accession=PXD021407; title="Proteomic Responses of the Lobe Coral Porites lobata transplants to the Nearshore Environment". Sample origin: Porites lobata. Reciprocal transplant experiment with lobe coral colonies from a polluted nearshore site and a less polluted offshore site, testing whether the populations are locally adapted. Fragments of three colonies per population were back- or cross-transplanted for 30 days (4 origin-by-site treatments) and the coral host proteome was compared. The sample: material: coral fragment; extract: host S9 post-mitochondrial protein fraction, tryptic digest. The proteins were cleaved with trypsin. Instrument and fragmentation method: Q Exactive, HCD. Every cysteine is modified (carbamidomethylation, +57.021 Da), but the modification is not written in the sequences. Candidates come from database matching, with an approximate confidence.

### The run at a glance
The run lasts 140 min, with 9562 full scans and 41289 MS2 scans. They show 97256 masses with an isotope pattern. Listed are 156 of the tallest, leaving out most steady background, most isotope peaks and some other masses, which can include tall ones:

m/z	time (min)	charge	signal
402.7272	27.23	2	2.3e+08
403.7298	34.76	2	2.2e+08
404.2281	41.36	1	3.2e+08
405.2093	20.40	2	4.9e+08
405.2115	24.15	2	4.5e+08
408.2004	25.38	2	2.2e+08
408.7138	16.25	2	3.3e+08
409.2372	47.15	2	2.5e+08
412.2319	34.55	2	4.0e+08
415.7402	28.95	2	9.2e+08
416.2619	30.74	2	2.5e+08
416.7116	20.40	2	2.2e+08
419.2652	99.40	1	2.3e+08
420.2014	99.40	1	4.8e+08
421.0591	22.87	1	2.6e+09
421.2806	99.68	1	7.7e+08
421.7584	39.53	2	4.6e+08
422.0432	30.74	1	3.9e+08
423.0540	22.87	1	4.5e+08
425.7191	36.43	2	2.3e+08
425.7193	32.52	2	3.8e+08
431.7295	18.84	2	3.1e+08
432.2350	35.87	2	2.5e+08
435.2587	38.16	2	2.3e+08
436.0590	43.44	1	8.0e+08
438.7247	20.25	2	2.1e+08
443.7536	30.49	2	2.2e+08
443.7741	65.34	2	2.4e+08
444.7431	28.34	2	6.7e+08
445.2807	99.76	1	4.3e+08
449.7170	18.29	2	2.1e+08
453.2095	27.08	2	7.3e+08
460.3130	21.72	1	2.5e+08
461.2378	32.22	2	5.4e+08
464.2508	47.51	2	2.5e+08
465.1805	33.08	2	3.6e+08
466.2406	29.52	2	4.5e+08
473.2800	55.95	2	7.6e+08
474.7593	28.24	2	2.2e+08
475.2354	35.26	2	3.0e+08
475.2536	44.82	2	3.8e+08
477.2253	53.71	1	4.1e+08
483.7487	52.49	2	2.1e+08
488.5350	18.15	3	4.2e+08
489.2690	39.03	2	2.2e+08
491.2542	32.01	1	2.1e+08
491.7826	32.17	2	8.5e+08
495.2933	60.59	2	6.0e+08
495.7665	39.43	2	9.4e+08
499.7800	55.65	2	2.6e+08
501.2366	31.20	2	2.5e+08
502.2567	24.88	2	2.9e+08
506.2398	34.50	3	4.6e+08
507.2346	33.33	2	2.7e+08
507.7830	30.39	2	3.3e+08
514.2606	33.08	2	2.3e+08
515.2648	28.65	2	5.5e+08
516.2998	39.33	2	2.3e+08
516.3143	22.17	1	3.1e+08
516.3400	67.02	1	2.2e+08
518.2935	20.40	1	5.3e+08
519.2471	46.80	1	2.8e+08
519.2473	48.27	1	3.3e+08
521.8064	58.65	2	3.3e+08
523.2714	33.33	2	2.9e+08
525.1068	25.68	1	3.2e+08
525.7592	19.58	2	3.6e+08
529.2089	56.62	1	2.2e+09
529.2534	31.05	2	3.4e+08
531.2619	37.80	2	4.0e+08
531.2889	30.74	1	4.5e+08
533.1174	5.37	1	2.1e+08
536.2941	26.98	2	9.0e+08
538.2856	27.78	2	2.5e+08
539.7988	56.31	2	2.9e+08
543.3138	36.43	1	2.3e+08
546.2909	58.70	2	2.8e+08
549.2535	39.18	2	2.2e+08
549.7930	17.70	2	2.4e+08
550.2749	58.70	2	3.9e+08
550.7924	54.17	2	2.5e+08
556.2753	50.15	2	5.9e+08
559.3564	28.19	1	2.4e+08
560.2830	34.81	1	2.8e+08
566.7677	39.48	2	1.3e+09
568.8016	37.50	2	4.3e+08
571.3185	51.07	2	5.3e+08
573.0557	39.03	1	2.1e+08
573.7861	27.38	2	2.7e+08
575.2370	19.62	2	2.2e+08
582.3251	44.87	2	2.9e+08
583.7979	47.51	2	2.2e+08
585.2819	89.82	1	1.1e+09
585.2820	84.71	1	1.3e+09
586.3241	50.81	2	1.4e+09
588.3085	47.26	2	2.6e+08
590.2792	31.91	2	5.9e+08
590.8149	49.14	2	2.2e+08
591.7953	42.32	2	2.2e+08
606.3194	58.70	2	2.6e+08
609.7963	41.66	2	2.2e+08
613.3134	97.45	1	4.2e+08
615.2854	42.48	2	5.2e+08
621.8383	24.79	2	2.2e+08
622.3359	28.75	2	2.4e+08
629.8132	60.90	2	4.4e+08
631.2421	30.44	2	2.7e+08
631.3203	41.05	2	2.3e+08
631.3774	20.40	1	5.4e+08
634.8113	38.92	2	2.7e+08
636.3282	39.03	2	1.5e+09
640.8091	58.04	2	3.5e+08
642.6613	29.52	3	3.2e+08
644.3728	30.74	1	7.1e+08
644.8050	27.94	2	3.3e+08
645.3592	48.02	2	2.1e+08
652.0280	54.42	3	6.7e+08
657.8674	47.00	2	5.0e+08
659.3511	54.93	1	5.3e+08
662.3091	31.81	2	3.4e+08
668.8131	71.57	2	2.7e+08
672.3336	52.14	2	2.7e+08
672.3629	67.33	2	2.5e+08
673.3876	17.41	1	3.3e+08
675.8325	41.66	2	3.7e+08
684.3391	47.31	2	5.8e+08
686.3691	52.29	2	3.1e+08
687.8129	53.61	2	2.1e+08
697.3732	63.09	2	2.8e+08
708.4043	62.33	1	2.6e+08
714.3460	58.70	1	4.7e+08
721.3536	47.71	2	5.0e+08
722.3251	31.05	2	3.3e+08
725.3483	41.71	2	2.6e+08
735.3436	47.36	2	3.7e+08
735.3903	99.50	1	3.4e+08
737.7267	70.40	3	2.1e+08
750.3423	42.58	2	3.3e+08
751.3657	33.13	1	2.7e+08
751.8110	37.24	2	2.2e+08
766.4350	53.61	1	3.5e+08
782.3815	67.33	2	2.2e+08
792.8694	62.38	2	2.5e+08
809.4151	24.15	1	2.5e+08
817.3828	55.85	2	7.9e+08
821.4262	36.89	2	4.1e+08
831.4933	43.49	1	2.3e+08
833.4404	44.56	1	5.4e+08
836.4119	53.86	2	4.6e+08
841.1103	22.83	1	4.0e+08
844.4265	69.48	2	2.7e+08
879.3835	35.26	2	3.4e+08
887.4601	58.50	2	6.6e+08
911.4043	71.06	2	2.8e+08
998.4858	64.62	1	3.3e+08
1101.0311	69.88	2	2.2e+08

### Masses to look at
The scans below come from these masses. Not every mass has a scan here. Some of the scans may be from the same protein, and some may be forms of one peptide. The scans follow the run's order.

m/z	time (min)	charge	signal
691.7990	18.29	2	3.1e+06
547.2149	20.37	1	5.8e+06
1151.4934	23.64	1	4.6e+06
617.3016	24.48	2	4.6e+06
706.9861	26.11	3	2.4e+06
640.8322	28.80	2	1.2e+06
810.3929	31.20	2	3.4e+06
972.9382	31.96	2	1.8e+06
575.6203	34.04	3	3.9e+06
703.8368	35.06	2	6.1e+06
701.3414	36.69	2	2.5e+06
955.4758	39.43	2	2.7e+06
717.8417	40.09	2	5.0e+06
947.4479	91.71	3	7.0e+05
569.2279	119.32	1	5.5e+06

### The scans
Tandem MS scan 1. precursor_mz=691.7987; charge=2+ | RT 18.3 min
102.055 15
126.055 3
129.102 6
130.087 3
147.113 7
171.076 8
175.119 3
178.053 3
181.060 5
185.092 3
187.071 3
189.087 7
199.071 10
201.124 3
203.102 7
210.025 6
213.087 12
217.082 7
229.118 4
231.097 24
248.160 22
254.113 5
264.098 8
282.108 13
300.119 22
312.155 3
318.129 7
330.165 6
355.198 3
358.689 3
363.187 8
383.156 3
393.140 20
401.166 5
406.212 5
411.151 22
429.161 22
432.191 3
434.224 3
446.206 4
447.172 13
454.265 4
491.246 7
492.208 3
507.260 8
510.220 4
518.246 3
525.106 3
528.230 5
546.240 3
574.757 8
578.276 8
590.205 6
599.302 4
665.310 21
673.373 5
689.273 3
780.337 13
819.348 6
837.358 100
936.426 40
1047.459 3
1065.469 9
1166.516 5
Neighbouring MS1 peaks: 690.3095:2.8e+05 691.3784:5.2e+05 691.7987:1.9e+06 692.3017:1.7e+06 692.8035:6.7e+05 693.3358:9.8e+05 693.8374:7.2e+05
Peaks accounted for: 102.06 a1, 129.10 y1-H2O, 130.09 y1-NH3, 147.11 y1, 187.07 int(AD), 189.09 a2, 199.07 b2-H2O, 201.12 int(EV-CO), 203.10 int(TE-CO), 213.09 int(TE-H2O), 217.08 b2, 229.12 int(EV), 231.10 int(TE), 248.16 y2, 300.12 b3-H2O, 312.16 int(TEV-H2O), 318.13 b3, 330.17 int(TEV), 363.19 y3, 401.17 int(EVGD), 429.16 b4-H2O, 434.22 y4, 447.17 b4, 491.25 y5, 518.25 a5, 528.23 b5-H2O, 546.24 b5, 574.76 y12-H2O++, 578.28 y6, 665.31 y7, 780.34 y8, 819.35 y9-H2O, 837.36 y9, 936.43 y10, 1047.46 y11-H2O, 1065.47 y11, 1166.52 y12
First choice: ESTEVGDSSGADTK
Match probability: 0.99
Source protein: PH domain-containing protein (PLOB_00000436, A0ABN8MN50)

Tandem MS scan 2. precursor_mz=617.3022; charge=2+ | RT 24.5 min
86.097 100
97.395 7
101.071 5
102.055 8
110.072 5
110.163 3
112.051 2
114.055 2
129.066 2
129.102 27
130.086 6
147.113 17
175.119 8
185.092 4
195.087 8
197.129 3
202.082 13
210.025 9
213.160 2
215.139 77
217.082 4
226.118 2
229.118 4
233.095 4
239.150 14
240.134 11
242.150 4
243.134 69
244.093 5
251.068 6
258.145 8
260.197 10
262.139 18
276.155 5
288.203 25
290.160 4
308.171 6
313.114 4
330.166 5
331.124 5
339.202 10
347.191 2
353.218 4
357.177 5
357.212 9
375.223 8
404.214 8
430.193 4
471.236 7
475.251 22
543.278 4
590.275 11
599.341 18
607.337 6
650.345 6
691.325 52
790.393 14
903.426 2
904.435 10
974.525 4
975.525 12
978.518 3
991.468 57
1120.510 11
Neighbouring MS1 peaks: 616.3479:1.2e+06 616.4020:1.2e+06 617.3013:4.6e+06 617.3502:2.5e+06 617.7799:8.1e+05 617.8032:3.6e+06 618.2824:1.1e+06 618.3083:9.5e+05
Peaks accounted for: 86.10 Imm-L/I, 101.07 int(AG-CO), 102.06 Imm-E, 129.07 int(AG), 129.10 y1-H2O, 130.09 y1-NH3, 147.11 y1, 202.08 int(SN), 215.14 a2, 217.08 int(ES), 243.13 b2, 244.09 int(DAG), 258.15 y2-H2O, 276.16 y2, 313.11 int(ESN-H2O), 330.17 b3, 331.12 int(ESN), 347.19 y3, 404.21 y4, 430.19 int(ESNV), 475.25 y5, 543.28 b5, 590.28 y6, 691.33 y7, 790.39 y8, 904.44 y9, 991.47 y10, 1120.51 y11
First choice: IESNVTDAGAEK
Match probability: 0.99
Source protein: PH domain-containing protein (PLOB_00000436, A0ABN8MN50)

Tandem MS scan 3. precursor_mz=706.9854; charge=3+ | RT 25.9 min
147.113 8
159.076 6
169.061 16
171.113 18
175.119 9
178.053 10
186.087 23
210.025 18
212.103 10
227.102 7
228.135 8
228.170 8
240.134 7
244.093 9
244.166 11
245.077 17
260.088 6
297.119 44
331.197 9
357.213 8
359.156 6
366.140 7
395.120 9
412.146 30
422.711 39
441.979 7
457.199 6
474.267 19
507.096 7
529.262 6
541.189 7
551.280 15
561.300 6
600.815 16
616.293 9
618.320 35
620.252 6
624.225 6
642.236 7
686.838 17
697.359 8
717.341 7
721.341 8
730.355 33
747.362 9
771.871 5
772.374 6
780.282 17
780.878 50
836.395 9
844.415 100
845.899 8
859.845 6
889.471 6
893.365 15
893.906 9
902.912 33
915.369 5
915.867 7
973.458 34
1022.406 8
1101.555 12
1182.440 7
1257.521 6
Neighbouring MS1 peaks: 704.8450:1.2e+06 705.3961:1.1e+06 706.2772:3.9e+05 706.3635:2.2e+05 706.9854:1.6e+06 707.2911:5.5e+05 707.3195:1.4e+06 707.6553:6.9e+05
Peaks accounted for: 159.08 a2, 169.06 b2-H2O, 175.12 y1, 186.09 int(GQ), 227.10 int(EP), 228.17 int(VK), 244.09 int(QD), 245.08 int(DE), 260.09 int(SGD), 297.12 b3-H2O, 357.21 int(VKE), 359.16 int(SGDV), 412.15 b4-H2O, 422.71 y8++, 474.27 y4, 541.19 b5-H2O, 551.28 y10++, 561.30 y5, 600.82 y11++, 618.32 y6, 642.24 b6-H2O, 686.84 y13++, 730.36 y14++, 747.36 y7, 771.87 y15-H2O++, 772.37 y15-H2O++ 13C, 780.88 y15++, 836.40 y16-H2O++, 844.42 y8, 893.91 y17-H2O++, 902.91 y17++, 973.46 y9, 1101.56 y10, 1257.52 b12-H2O
First choice: EGQDETSGDVKEPEGSPTTR
Match probability: 0.99
Source protein: PH domain-containing protein (PLOB_00000436, A0ABN8MN50)

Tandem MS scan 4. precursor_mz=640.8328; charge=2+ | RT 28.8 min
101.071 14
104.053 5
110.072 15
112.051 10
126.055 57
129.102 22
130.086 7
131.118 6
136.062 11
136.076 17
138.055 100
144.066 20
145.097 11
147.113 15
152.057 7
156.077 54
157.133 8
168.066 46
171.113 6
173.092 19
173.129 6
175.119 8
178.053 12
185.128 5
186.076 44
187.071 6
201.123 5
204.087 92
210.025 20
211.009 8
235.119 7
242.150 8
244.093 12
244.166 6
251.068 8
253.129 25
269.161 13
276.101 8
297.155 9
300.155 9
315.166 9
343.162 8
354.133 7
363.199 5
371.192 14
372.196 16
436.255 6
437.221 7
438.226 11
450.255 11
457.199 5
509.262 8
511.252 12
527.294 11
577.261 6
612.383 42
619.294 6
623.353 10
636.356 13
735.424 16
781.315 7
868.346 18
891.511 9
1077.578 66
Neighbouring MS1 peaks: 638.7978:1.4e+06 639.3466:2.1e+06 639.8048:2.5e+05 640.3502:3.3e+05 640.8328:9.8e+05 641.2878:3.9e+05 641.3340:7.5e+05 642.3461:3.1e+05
Peaks accounted for: 129.10 y1-H2O, 130.09 y1-NH3, 138.06 HexNAc fragment oxonium, 144.07 HexNAc fragment oxonium, 147.11 y1, 168.07 HexNAc-2H2O oxonium, 173.13 int(VT-CO), 186.08 HexNAc-H2O oxonium, 187.07 b2, 201.12 int(VT), 204.09 HexNAc oxonium, 244.09 b3, 315.17 a4, 343.16 b4, 371.19 int(DGVV), 450.26 y4, 511.25 b6-H2O, 636.36 y6, 735.42 y7, 891.51 y9, 1077.58 Y0
First choice: ADGVVSVTTTK with O-linked sugar of composition HexNAc1 (+203.079 Da); the site is not settled
Match probability: 0.90
Source protein: PH domain-containing protein (PLOB_00000436, A0ABN8MN50)

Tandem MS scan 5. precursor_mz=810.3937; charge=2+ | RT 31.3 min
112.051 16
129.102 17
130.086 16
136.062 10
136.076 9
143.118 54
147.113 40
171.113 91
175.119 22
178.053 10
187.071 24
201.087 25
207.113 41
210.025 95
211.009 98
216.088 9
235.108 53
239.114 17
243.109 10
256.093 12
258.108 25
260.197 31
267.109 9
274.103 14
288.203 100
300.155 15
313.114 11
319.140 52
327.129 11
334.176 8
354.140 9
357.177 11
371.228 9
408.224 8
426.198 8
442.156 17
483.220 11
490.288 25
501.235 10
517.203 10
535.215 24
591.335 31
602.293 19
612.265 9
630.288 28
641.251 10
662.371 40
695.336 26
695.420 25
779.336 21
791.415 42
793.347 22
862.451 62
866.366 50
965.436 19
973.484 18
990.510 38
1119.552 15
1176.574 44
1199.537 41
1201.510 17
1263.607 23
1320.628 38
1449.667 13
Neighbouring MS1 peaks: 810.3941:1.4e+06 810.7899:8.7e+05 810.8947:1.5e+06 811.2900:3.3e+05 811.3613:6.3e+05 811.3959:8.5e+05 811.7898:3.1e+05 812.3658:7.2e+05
Peaks accounted for: 129.10 y1-H2O, 130.09 y1-NH3, 143.12 a2, 147.11 y1, 171.11 b2, 256.09 int(EGS-H2O), 258.11 int(AEG), 260.20 y2, 274.10 int(EGS), 300.16 b3, 357.18 b4, 371.23 y3-H2O, 426.20 b5-H2O, 483.22 b6-H2O, 490.29 y4, 501.24 b6, 591.34 y5, 612.27 b7-H2O, 662.37 y6, 791.42 y7, 862.45 y8, 973.48 y9-NH3, 990.51 y9, 1119.55 y10, 1176.57 y11, 1263.61 y12, 1320.63 y13, 1449.67 y14
First choice: VAEGSGEQAEATTEIK
Match probability: 0.99
Source protein: PH domain-containing protein (PLOB_00000436, A0ABN8MN50)

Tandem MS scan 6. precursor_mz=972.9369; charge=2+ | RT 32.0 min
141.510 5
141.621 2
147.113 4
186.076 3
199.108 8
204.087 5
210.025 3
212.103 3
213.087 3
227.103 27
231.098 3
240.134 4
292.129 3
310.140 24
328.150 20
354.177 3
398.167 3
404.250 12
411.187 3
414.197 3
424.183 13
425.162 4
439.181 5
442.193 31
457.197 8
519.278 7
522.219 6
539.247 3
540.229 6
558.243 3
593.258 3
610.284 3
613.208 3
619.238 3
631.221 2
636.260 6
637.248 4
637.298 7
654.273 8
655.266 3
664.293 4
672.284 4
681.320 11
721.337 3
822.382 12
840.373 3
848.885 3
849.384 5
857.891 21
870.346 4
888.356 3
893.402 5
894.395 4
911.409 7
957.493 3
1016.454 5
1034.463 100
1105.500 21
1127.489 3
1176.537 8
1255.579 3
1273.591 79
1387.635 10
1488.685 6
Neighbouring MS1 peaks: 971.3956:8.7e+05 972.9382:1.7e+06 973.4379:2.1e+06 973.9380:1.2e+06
Peaks accounted for: 147.11 y1, 199.11 int(TP), 212.10 int(NP), 213.09 b2-H2O, 227.10 int(PE), 231.10 b2, 240.13 int(PAA), 310.14 b3-H2O, 328.15 b3, 354.18 int(NPAA), 404.25 y4, 439.18 b4-H2O, 442.19 int(PETN), 457.20 b4, 519.28 y5, 539.25 int(PETNP), 540.23 b5-H2O, 558.24 b5, 610.28 int(PETNPA), 631.22 int(PDTSDD), 637.30 y13++, 654.27 b6-H2O, 672.28 b6, 721.34 y7, 822.38 y8, 840.37 b8, 848.89 y17-H2O++, 849.38 y17-NH3++, 857.89 y17++, 893.40 b9-H2O, 911.41 b9, 1016.45 y10-H2O, 1034.46 y10, 1105.50 y11, 1176.54 y12, 1255.58 y13-H2O, 1273.59 y13, 1387.64 y14, 1488.69 y15
First choice: ETPETNPAAPDTSDDTGVK
Match probability: 0.99
Source protein: PH domain-containing protein (PLOB_00000436, A0ABN8MN50)

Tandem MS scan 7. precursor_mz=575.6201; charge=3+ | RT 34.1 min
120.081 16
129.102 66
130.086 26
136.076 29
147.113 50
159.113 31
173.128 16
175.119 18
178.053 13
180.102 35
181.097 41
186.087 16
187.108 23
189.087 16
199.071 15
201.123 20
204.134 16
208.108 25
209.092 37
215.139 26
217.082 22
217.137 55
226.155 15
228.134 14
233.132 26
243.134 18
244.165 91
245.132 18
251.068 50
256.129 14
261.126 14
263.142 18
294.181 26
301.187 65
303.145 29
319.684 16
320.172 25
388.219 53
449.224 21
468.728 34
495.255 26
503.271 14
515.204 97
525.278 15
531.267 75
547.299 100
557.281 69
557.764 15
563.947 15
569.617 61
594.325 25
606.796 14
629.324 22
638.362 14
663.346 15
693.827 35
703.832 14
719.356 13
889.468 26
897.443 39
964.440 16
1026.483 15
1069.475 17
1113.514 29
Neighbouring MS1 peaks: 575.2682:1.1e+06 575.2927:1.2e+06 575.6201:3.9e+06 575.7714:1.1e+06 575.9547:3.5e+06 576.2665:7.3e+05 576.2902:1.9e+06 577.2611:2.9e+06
Peaks accounted for: -
First choice: not identified

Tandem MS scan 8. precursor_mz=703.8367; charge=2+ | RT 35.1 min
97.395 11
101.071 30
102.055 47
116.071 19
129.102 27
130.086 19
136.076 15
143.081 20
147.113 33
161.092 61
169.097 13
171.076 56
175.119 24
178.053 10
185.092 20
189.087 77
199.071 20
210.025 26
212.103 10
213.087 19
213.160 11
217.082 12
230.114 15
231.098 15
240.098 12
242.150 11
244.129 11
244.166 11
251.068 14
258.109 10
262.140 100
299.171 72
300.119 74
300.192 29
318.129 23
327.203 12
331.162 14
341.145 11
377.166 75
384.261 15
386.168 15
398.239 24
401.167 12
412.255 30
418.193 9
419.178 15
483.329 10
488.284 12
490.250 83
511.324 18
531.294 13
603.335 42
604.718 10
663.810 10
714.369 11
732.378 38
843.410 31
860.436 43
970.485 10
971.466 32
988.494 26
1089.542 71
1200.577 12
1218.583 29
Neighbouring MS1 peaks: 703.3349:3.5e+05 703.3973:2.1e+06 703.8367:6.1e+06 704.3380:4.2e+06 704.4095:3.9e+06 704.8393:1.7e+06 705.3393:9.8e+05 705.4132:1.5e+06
Peaks accounted for: 101.07 Imm-Q, 102.06 Imm-E, 129.10 y1-H2O, 130.09 y1-NH3, 147.11 y1, 161.09 a2, 171.08 b2-H2O, 189.09 b2, 199.07 int(SE-H2O), 212.10 int(TQ-H2O), 213.09 int(ET-H2O), 217.08 int(SE), 230.11 int(TQ), 231.10 int(ET), 240.10 int(QE-H2O), 244.13 y2-H2O, 258.11 int(QE), 262.14 y2, 300.12 b3-H2O, 318.13 b3, 377.17 y3, 386.17 int(QQE), 401.17 b4-H2O, 419.18 b4, 490.25 y4, 603.34 y5, 714.37 y6-H2O, 732.38 y6, 843.41 y7-NH3, 860.44 y7, 970.49 y8-H2O, 971.47 y8-NH3, 988.49 y8, 1089.54 y9, 1200.58 y10-H2O, 1218.58 y10
First choice: TSETQQEILDDK
Match probability: 0.99
Source protein: PH domain-containing protein (PLOB_00000436, A0ABN8MN50)

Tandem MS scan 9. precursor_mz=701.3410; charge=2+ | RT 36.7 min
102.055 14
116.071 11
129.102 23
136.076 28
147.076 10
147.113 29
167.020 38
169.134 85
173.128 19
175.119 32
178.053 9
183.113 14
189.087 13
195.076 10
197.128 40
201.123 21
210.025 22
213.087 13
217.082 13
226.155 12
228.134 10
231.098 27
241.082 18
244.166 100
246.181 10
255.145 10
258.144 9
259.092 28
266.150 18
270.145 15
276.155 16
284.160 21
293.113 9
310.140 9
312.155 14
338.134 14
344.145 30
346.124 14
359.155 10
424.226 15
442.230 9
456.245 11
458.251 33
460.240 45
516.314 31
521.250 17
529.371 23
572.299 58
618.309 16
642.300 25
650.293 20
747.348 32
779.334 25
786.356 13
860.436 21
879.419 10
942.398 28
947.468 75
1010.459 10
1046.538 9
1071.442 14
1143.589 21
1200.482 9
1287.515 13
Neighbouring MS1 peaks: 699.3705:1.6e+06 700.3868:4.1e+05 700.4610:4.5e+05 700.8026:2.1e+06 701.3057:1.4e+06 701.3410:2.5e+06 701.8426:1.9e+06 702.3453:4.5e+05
Peaks accounted for: 102.06 a1, 129.10 y1-H2O, 147.11 y1, 231.10 a2, 241.08 b2-H2O, 258.14 y2-H2O, 259.09 b2, 266.15 int(PVS-H2O), 276.16 y2, 284.16 int(PVS), 338.13 b3-H2O, 442.23 y4-H2O, 460.24 y4, 572.30 y11++, 618.31 y6, 747.35 y7, 860.44 y8, 947.47 y9, 1046.54 y10, 1143.59 y11
First choice: EEPVSIESAPSEK
Match probability: 0.99
Source protein: PH domain-containing protein (PLOB_00000436, A0ABN8MN50)

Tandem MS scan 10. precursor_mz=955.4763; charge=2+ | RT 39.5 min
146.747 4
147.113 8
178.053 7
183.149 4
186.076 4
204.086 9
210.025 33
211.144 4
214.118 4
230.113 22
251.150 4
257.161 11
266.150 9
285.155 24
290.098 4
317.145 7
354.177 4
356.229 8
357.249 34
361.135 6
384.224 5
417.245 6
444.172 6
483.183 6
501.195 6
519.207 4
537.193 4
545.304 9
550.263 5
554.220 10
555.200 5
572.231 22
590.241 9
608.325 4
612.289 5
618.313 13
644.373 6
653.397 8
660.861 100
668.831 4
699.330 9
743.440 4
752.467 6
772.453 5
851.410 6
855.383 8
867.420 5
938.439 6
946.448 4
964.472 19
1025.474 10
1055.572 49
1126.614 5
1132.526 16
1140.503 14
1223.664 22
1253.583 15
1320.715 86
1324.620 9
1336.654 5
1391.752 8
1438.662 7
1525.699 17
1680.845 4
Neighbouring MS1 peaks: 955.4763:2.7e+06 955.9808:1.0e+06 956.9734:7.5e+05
Peaks accounted for: 147.11 y1, 183.15 int(PI-CO), 211.14 int(PI), 230.11 b2, 266.15 int(APP), 290.10 int(SSD), 317.15 b3, 357.25 y3, 361.14 int(SSDA), 501.20 b5-H2O, 519.21 b5, 572.23 b6-H2O, 590.24 b6, 660.86 y13++, 772.45 y7, 855.38 b9, 1055.57 y10, 1126.61 y11, 1223.66 y12, 1320.72 y13, 1391.75 y14, 1680.85 y17
First choice: TQSSDAPPAPGESTQVPIK
Match probability: 0.99
Source protein: PH domain-containing protein (PLOB_00000436, A0ABN8MN50)

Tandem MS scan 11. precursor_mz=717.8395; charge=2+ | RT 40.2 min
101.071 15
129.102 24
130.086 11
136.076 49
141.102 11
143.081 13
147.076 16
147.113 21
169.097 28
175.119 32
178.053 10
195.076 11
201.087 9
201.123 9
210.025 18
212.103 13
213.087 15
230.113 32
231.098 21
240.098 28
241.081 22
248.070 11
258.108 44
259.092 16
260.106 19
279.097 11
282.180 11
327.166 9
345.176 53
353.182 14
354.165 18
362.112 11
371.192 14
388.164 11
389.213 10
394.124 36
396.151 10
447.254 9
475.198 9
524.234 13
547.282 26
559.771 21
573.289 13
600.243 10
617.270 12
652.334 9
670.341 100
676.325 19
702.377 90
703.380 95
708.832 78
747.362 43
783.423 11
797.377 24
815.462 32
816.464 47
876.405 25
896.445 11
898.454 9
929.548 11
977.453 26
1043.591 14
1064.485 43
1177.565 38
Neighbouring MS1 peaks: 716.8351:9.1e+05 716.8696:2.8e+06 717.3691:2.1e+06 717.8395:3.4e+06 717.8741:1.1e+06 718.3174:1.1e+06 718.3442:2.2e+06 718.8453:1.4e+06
Peaks accounted for: 101.07 a1, 175.12 y1, 230.11 a2, 240.10 b2-H2O, 241.08 b2-NH3, 258.11 b2, 353.18 b3-H2O, 354.17 b3-NH3, 371.19 b3, 389.21 y3, 524.23 y10-NH3++, 547.28 y5, 676.33 y6, 708.83 precursor-H2O++, 747.36 y7, 876.41 y8, 977.45 y9, 1064.49 y10, 1177.57 y11
First choice: QELSTEAESAVDR
Match probability: 0.99
Source protein: PH domain-containing protein (PLOB_00000436, A0ABN8MN50)

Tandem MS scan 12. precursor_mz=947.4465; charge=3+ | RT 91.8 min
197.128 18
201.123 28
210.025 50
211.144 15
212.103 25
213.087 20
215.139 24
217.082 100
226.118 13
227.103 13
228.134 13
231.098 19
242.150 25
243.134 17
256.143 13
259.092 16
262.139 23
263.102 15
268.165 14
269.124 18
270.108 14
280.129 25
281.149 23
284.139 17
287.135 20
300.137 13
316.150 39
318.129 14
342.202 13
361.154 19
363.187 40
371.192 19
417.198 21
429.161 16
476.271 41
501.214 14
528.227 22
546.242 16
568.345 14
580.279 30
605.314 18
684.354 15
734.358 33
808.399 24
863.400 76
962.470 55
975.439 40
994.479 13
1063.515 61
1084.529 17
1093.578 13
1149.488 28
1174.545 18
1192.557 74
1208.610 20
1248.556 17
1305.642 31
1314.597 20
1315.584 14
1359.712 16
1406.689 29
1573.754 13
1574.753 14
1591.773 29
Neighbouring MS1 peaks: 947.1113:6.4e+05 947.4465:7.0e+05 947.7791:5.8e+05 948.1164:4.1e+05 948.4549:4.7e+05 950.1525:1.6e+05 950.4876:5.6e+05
Peaks accounted for: 197.13 int(TL-H2O), 201.12 int(VT), 213.09 int(TE-H2O), 215.14 int(TL), 217.08 b2, 228.13 int(AVG), 231.10 int(TE), 243.13 int(LE), 259.09 int(EE), 262.14 y2, 269.12 int(SQA-H2O), 287.14 int(SQA), 316.15 b3, 318.13 int(TES), 363.19 y3, 417.20 b4, 476.27 y4, 528.23 b5-H2O, 546.24 b5, 605.31 y5, 734.36 y6, 863.40 y7, 962.47 y8, 1063.52 y9, 1149.49 b11, 1174.55 y10-H2O, 1192.56 y10, 1248.56 b12, 1305.64 y11, 1406.69 y12, 1573.75 y14-H2O, 1574.75 y14-NH3, 1591.77 y14
First choice: SEVTESETSQAVGQTLETVEEELTDK at M+1
Match probability: 0.99
Source protein: PH domain-containing protein (PLOB_00000436, A0ABN8MN50)

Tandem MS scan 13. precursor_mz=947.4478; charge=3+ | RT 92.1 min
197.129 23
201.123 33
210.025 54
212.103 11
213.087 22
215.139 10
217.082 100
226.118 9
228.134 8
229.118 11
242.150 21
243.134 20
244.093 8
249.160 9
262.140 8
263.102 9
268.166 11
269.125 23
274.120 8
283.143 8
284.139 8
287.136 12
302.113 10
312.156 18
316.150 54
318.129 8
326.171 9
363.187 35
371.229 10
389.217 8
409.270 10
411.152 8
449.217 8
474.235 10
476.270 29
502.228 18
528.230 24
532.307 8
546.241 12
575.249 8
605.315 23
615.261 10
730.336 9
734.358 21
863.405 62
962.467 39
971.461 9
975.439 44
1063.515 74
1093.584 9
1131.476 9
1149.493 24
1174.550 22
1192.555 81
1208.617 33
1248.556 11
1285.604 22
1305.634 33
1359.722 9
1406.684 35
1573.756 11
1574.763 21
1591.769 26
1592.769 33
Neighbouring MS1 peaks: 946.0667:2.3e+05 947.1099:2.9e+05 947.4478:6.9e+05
Peaks accounted for: 197.13 int(TL-H2O), 201.12 int(VT), 215.14 int(TL), 217.08 b2, 228.13 int(AVG), 229.12 int(EV), 243.13 int(LE), 262.14 y2, 269.13 int(SQA-H2O), 287.14 int(SQA), 316.15 b3, 318.13 int(TES), 363.19 y3, 476.27 y4, 528.23 b5-H2O, 546.24 b5, 605.32 y5, 615.26 b6-H2O, 734.36 y6, 863.41 y7, 962.47 y8, 1063.52 y9, 1131.48 b11-H2O, 1149.49 b11, 1174.55 y10-H2O, 1192.56 y10, 1248.56 b12, 1305.63 y11, 1406.68 y12, 1573.76 y14-H2O, 1574.76 y14-H2O 13C, 1591.77 y14, 1592.77 y14 13C
First choice: SEVTESETSQAVGQTLETVEEELTDK at M+1
Match probability: 0.99
Source protein: PH domain-containing protein (PLOB_00000436, A0ABN8MN50)

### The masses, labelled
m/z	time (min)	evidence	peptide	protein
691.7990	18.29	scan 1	ESTEVGDSSGADTK	PH domain-containing protein (A0ABN8MN50)
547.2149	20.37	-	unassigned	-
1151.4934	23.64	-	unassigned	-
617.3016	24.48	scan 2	IESNVTDAGAEK	PH domain-containing protein (A0ABN8MN50)
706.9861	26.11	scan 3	EGQDETSGDVKEPEGSPTTR	PH domain-containing protein (A0ABN8MN50)
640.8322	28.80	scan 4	ADGVVSVTTTK with O-linked sugar of composition HexNAc1 (+203.079 Da) (unlocalised)	PH domain-containing protein (A0ABN8MN50)
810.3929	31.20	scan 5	VAEGSGEQAEATTEIK	PH domain-containing protein (A0ABN8MN50)
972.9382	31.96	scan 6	ETPETNPAAPDTSDDTGVK	PH domain-containing protein (A0ABN8MN50)
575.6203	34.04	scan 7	unassigned	-
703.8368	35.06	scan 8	TSETQQEILDDK	PH domain-containing protein (A0ABN8MN50)
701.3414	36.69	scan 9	EEPVSIESAPSEK	PH domain-containing protein (A0ABN8MN50)
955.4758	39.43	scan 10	TQSSDAPPAPGESTQVPIK	PH domain-containing protein (A0ABN8MN50)
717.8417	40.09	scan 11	QELSTEAESAVDR	PH domain-containing protein (A0ABN8MN50)
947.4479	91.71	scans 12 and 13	SEVTESETSQAVGQTLETVEEELTDK at M+1	PH domain-containing protein (A0ABN8MN50)
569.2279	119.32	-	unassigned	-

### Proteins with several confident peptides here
- Scans 1, 2, 3, 4, 5, 6, 8, 9, 10, 11, 12 and 13: 11 peptides of PH domain-containing protein (PLOB_00000436, A0ABN8MN50). These scans cover residues 106-117, 151-186, 480-498, 552-565, 620-632, 719-730, 740-765, 1261-1279 and 1379-1402 of its 1772 residues.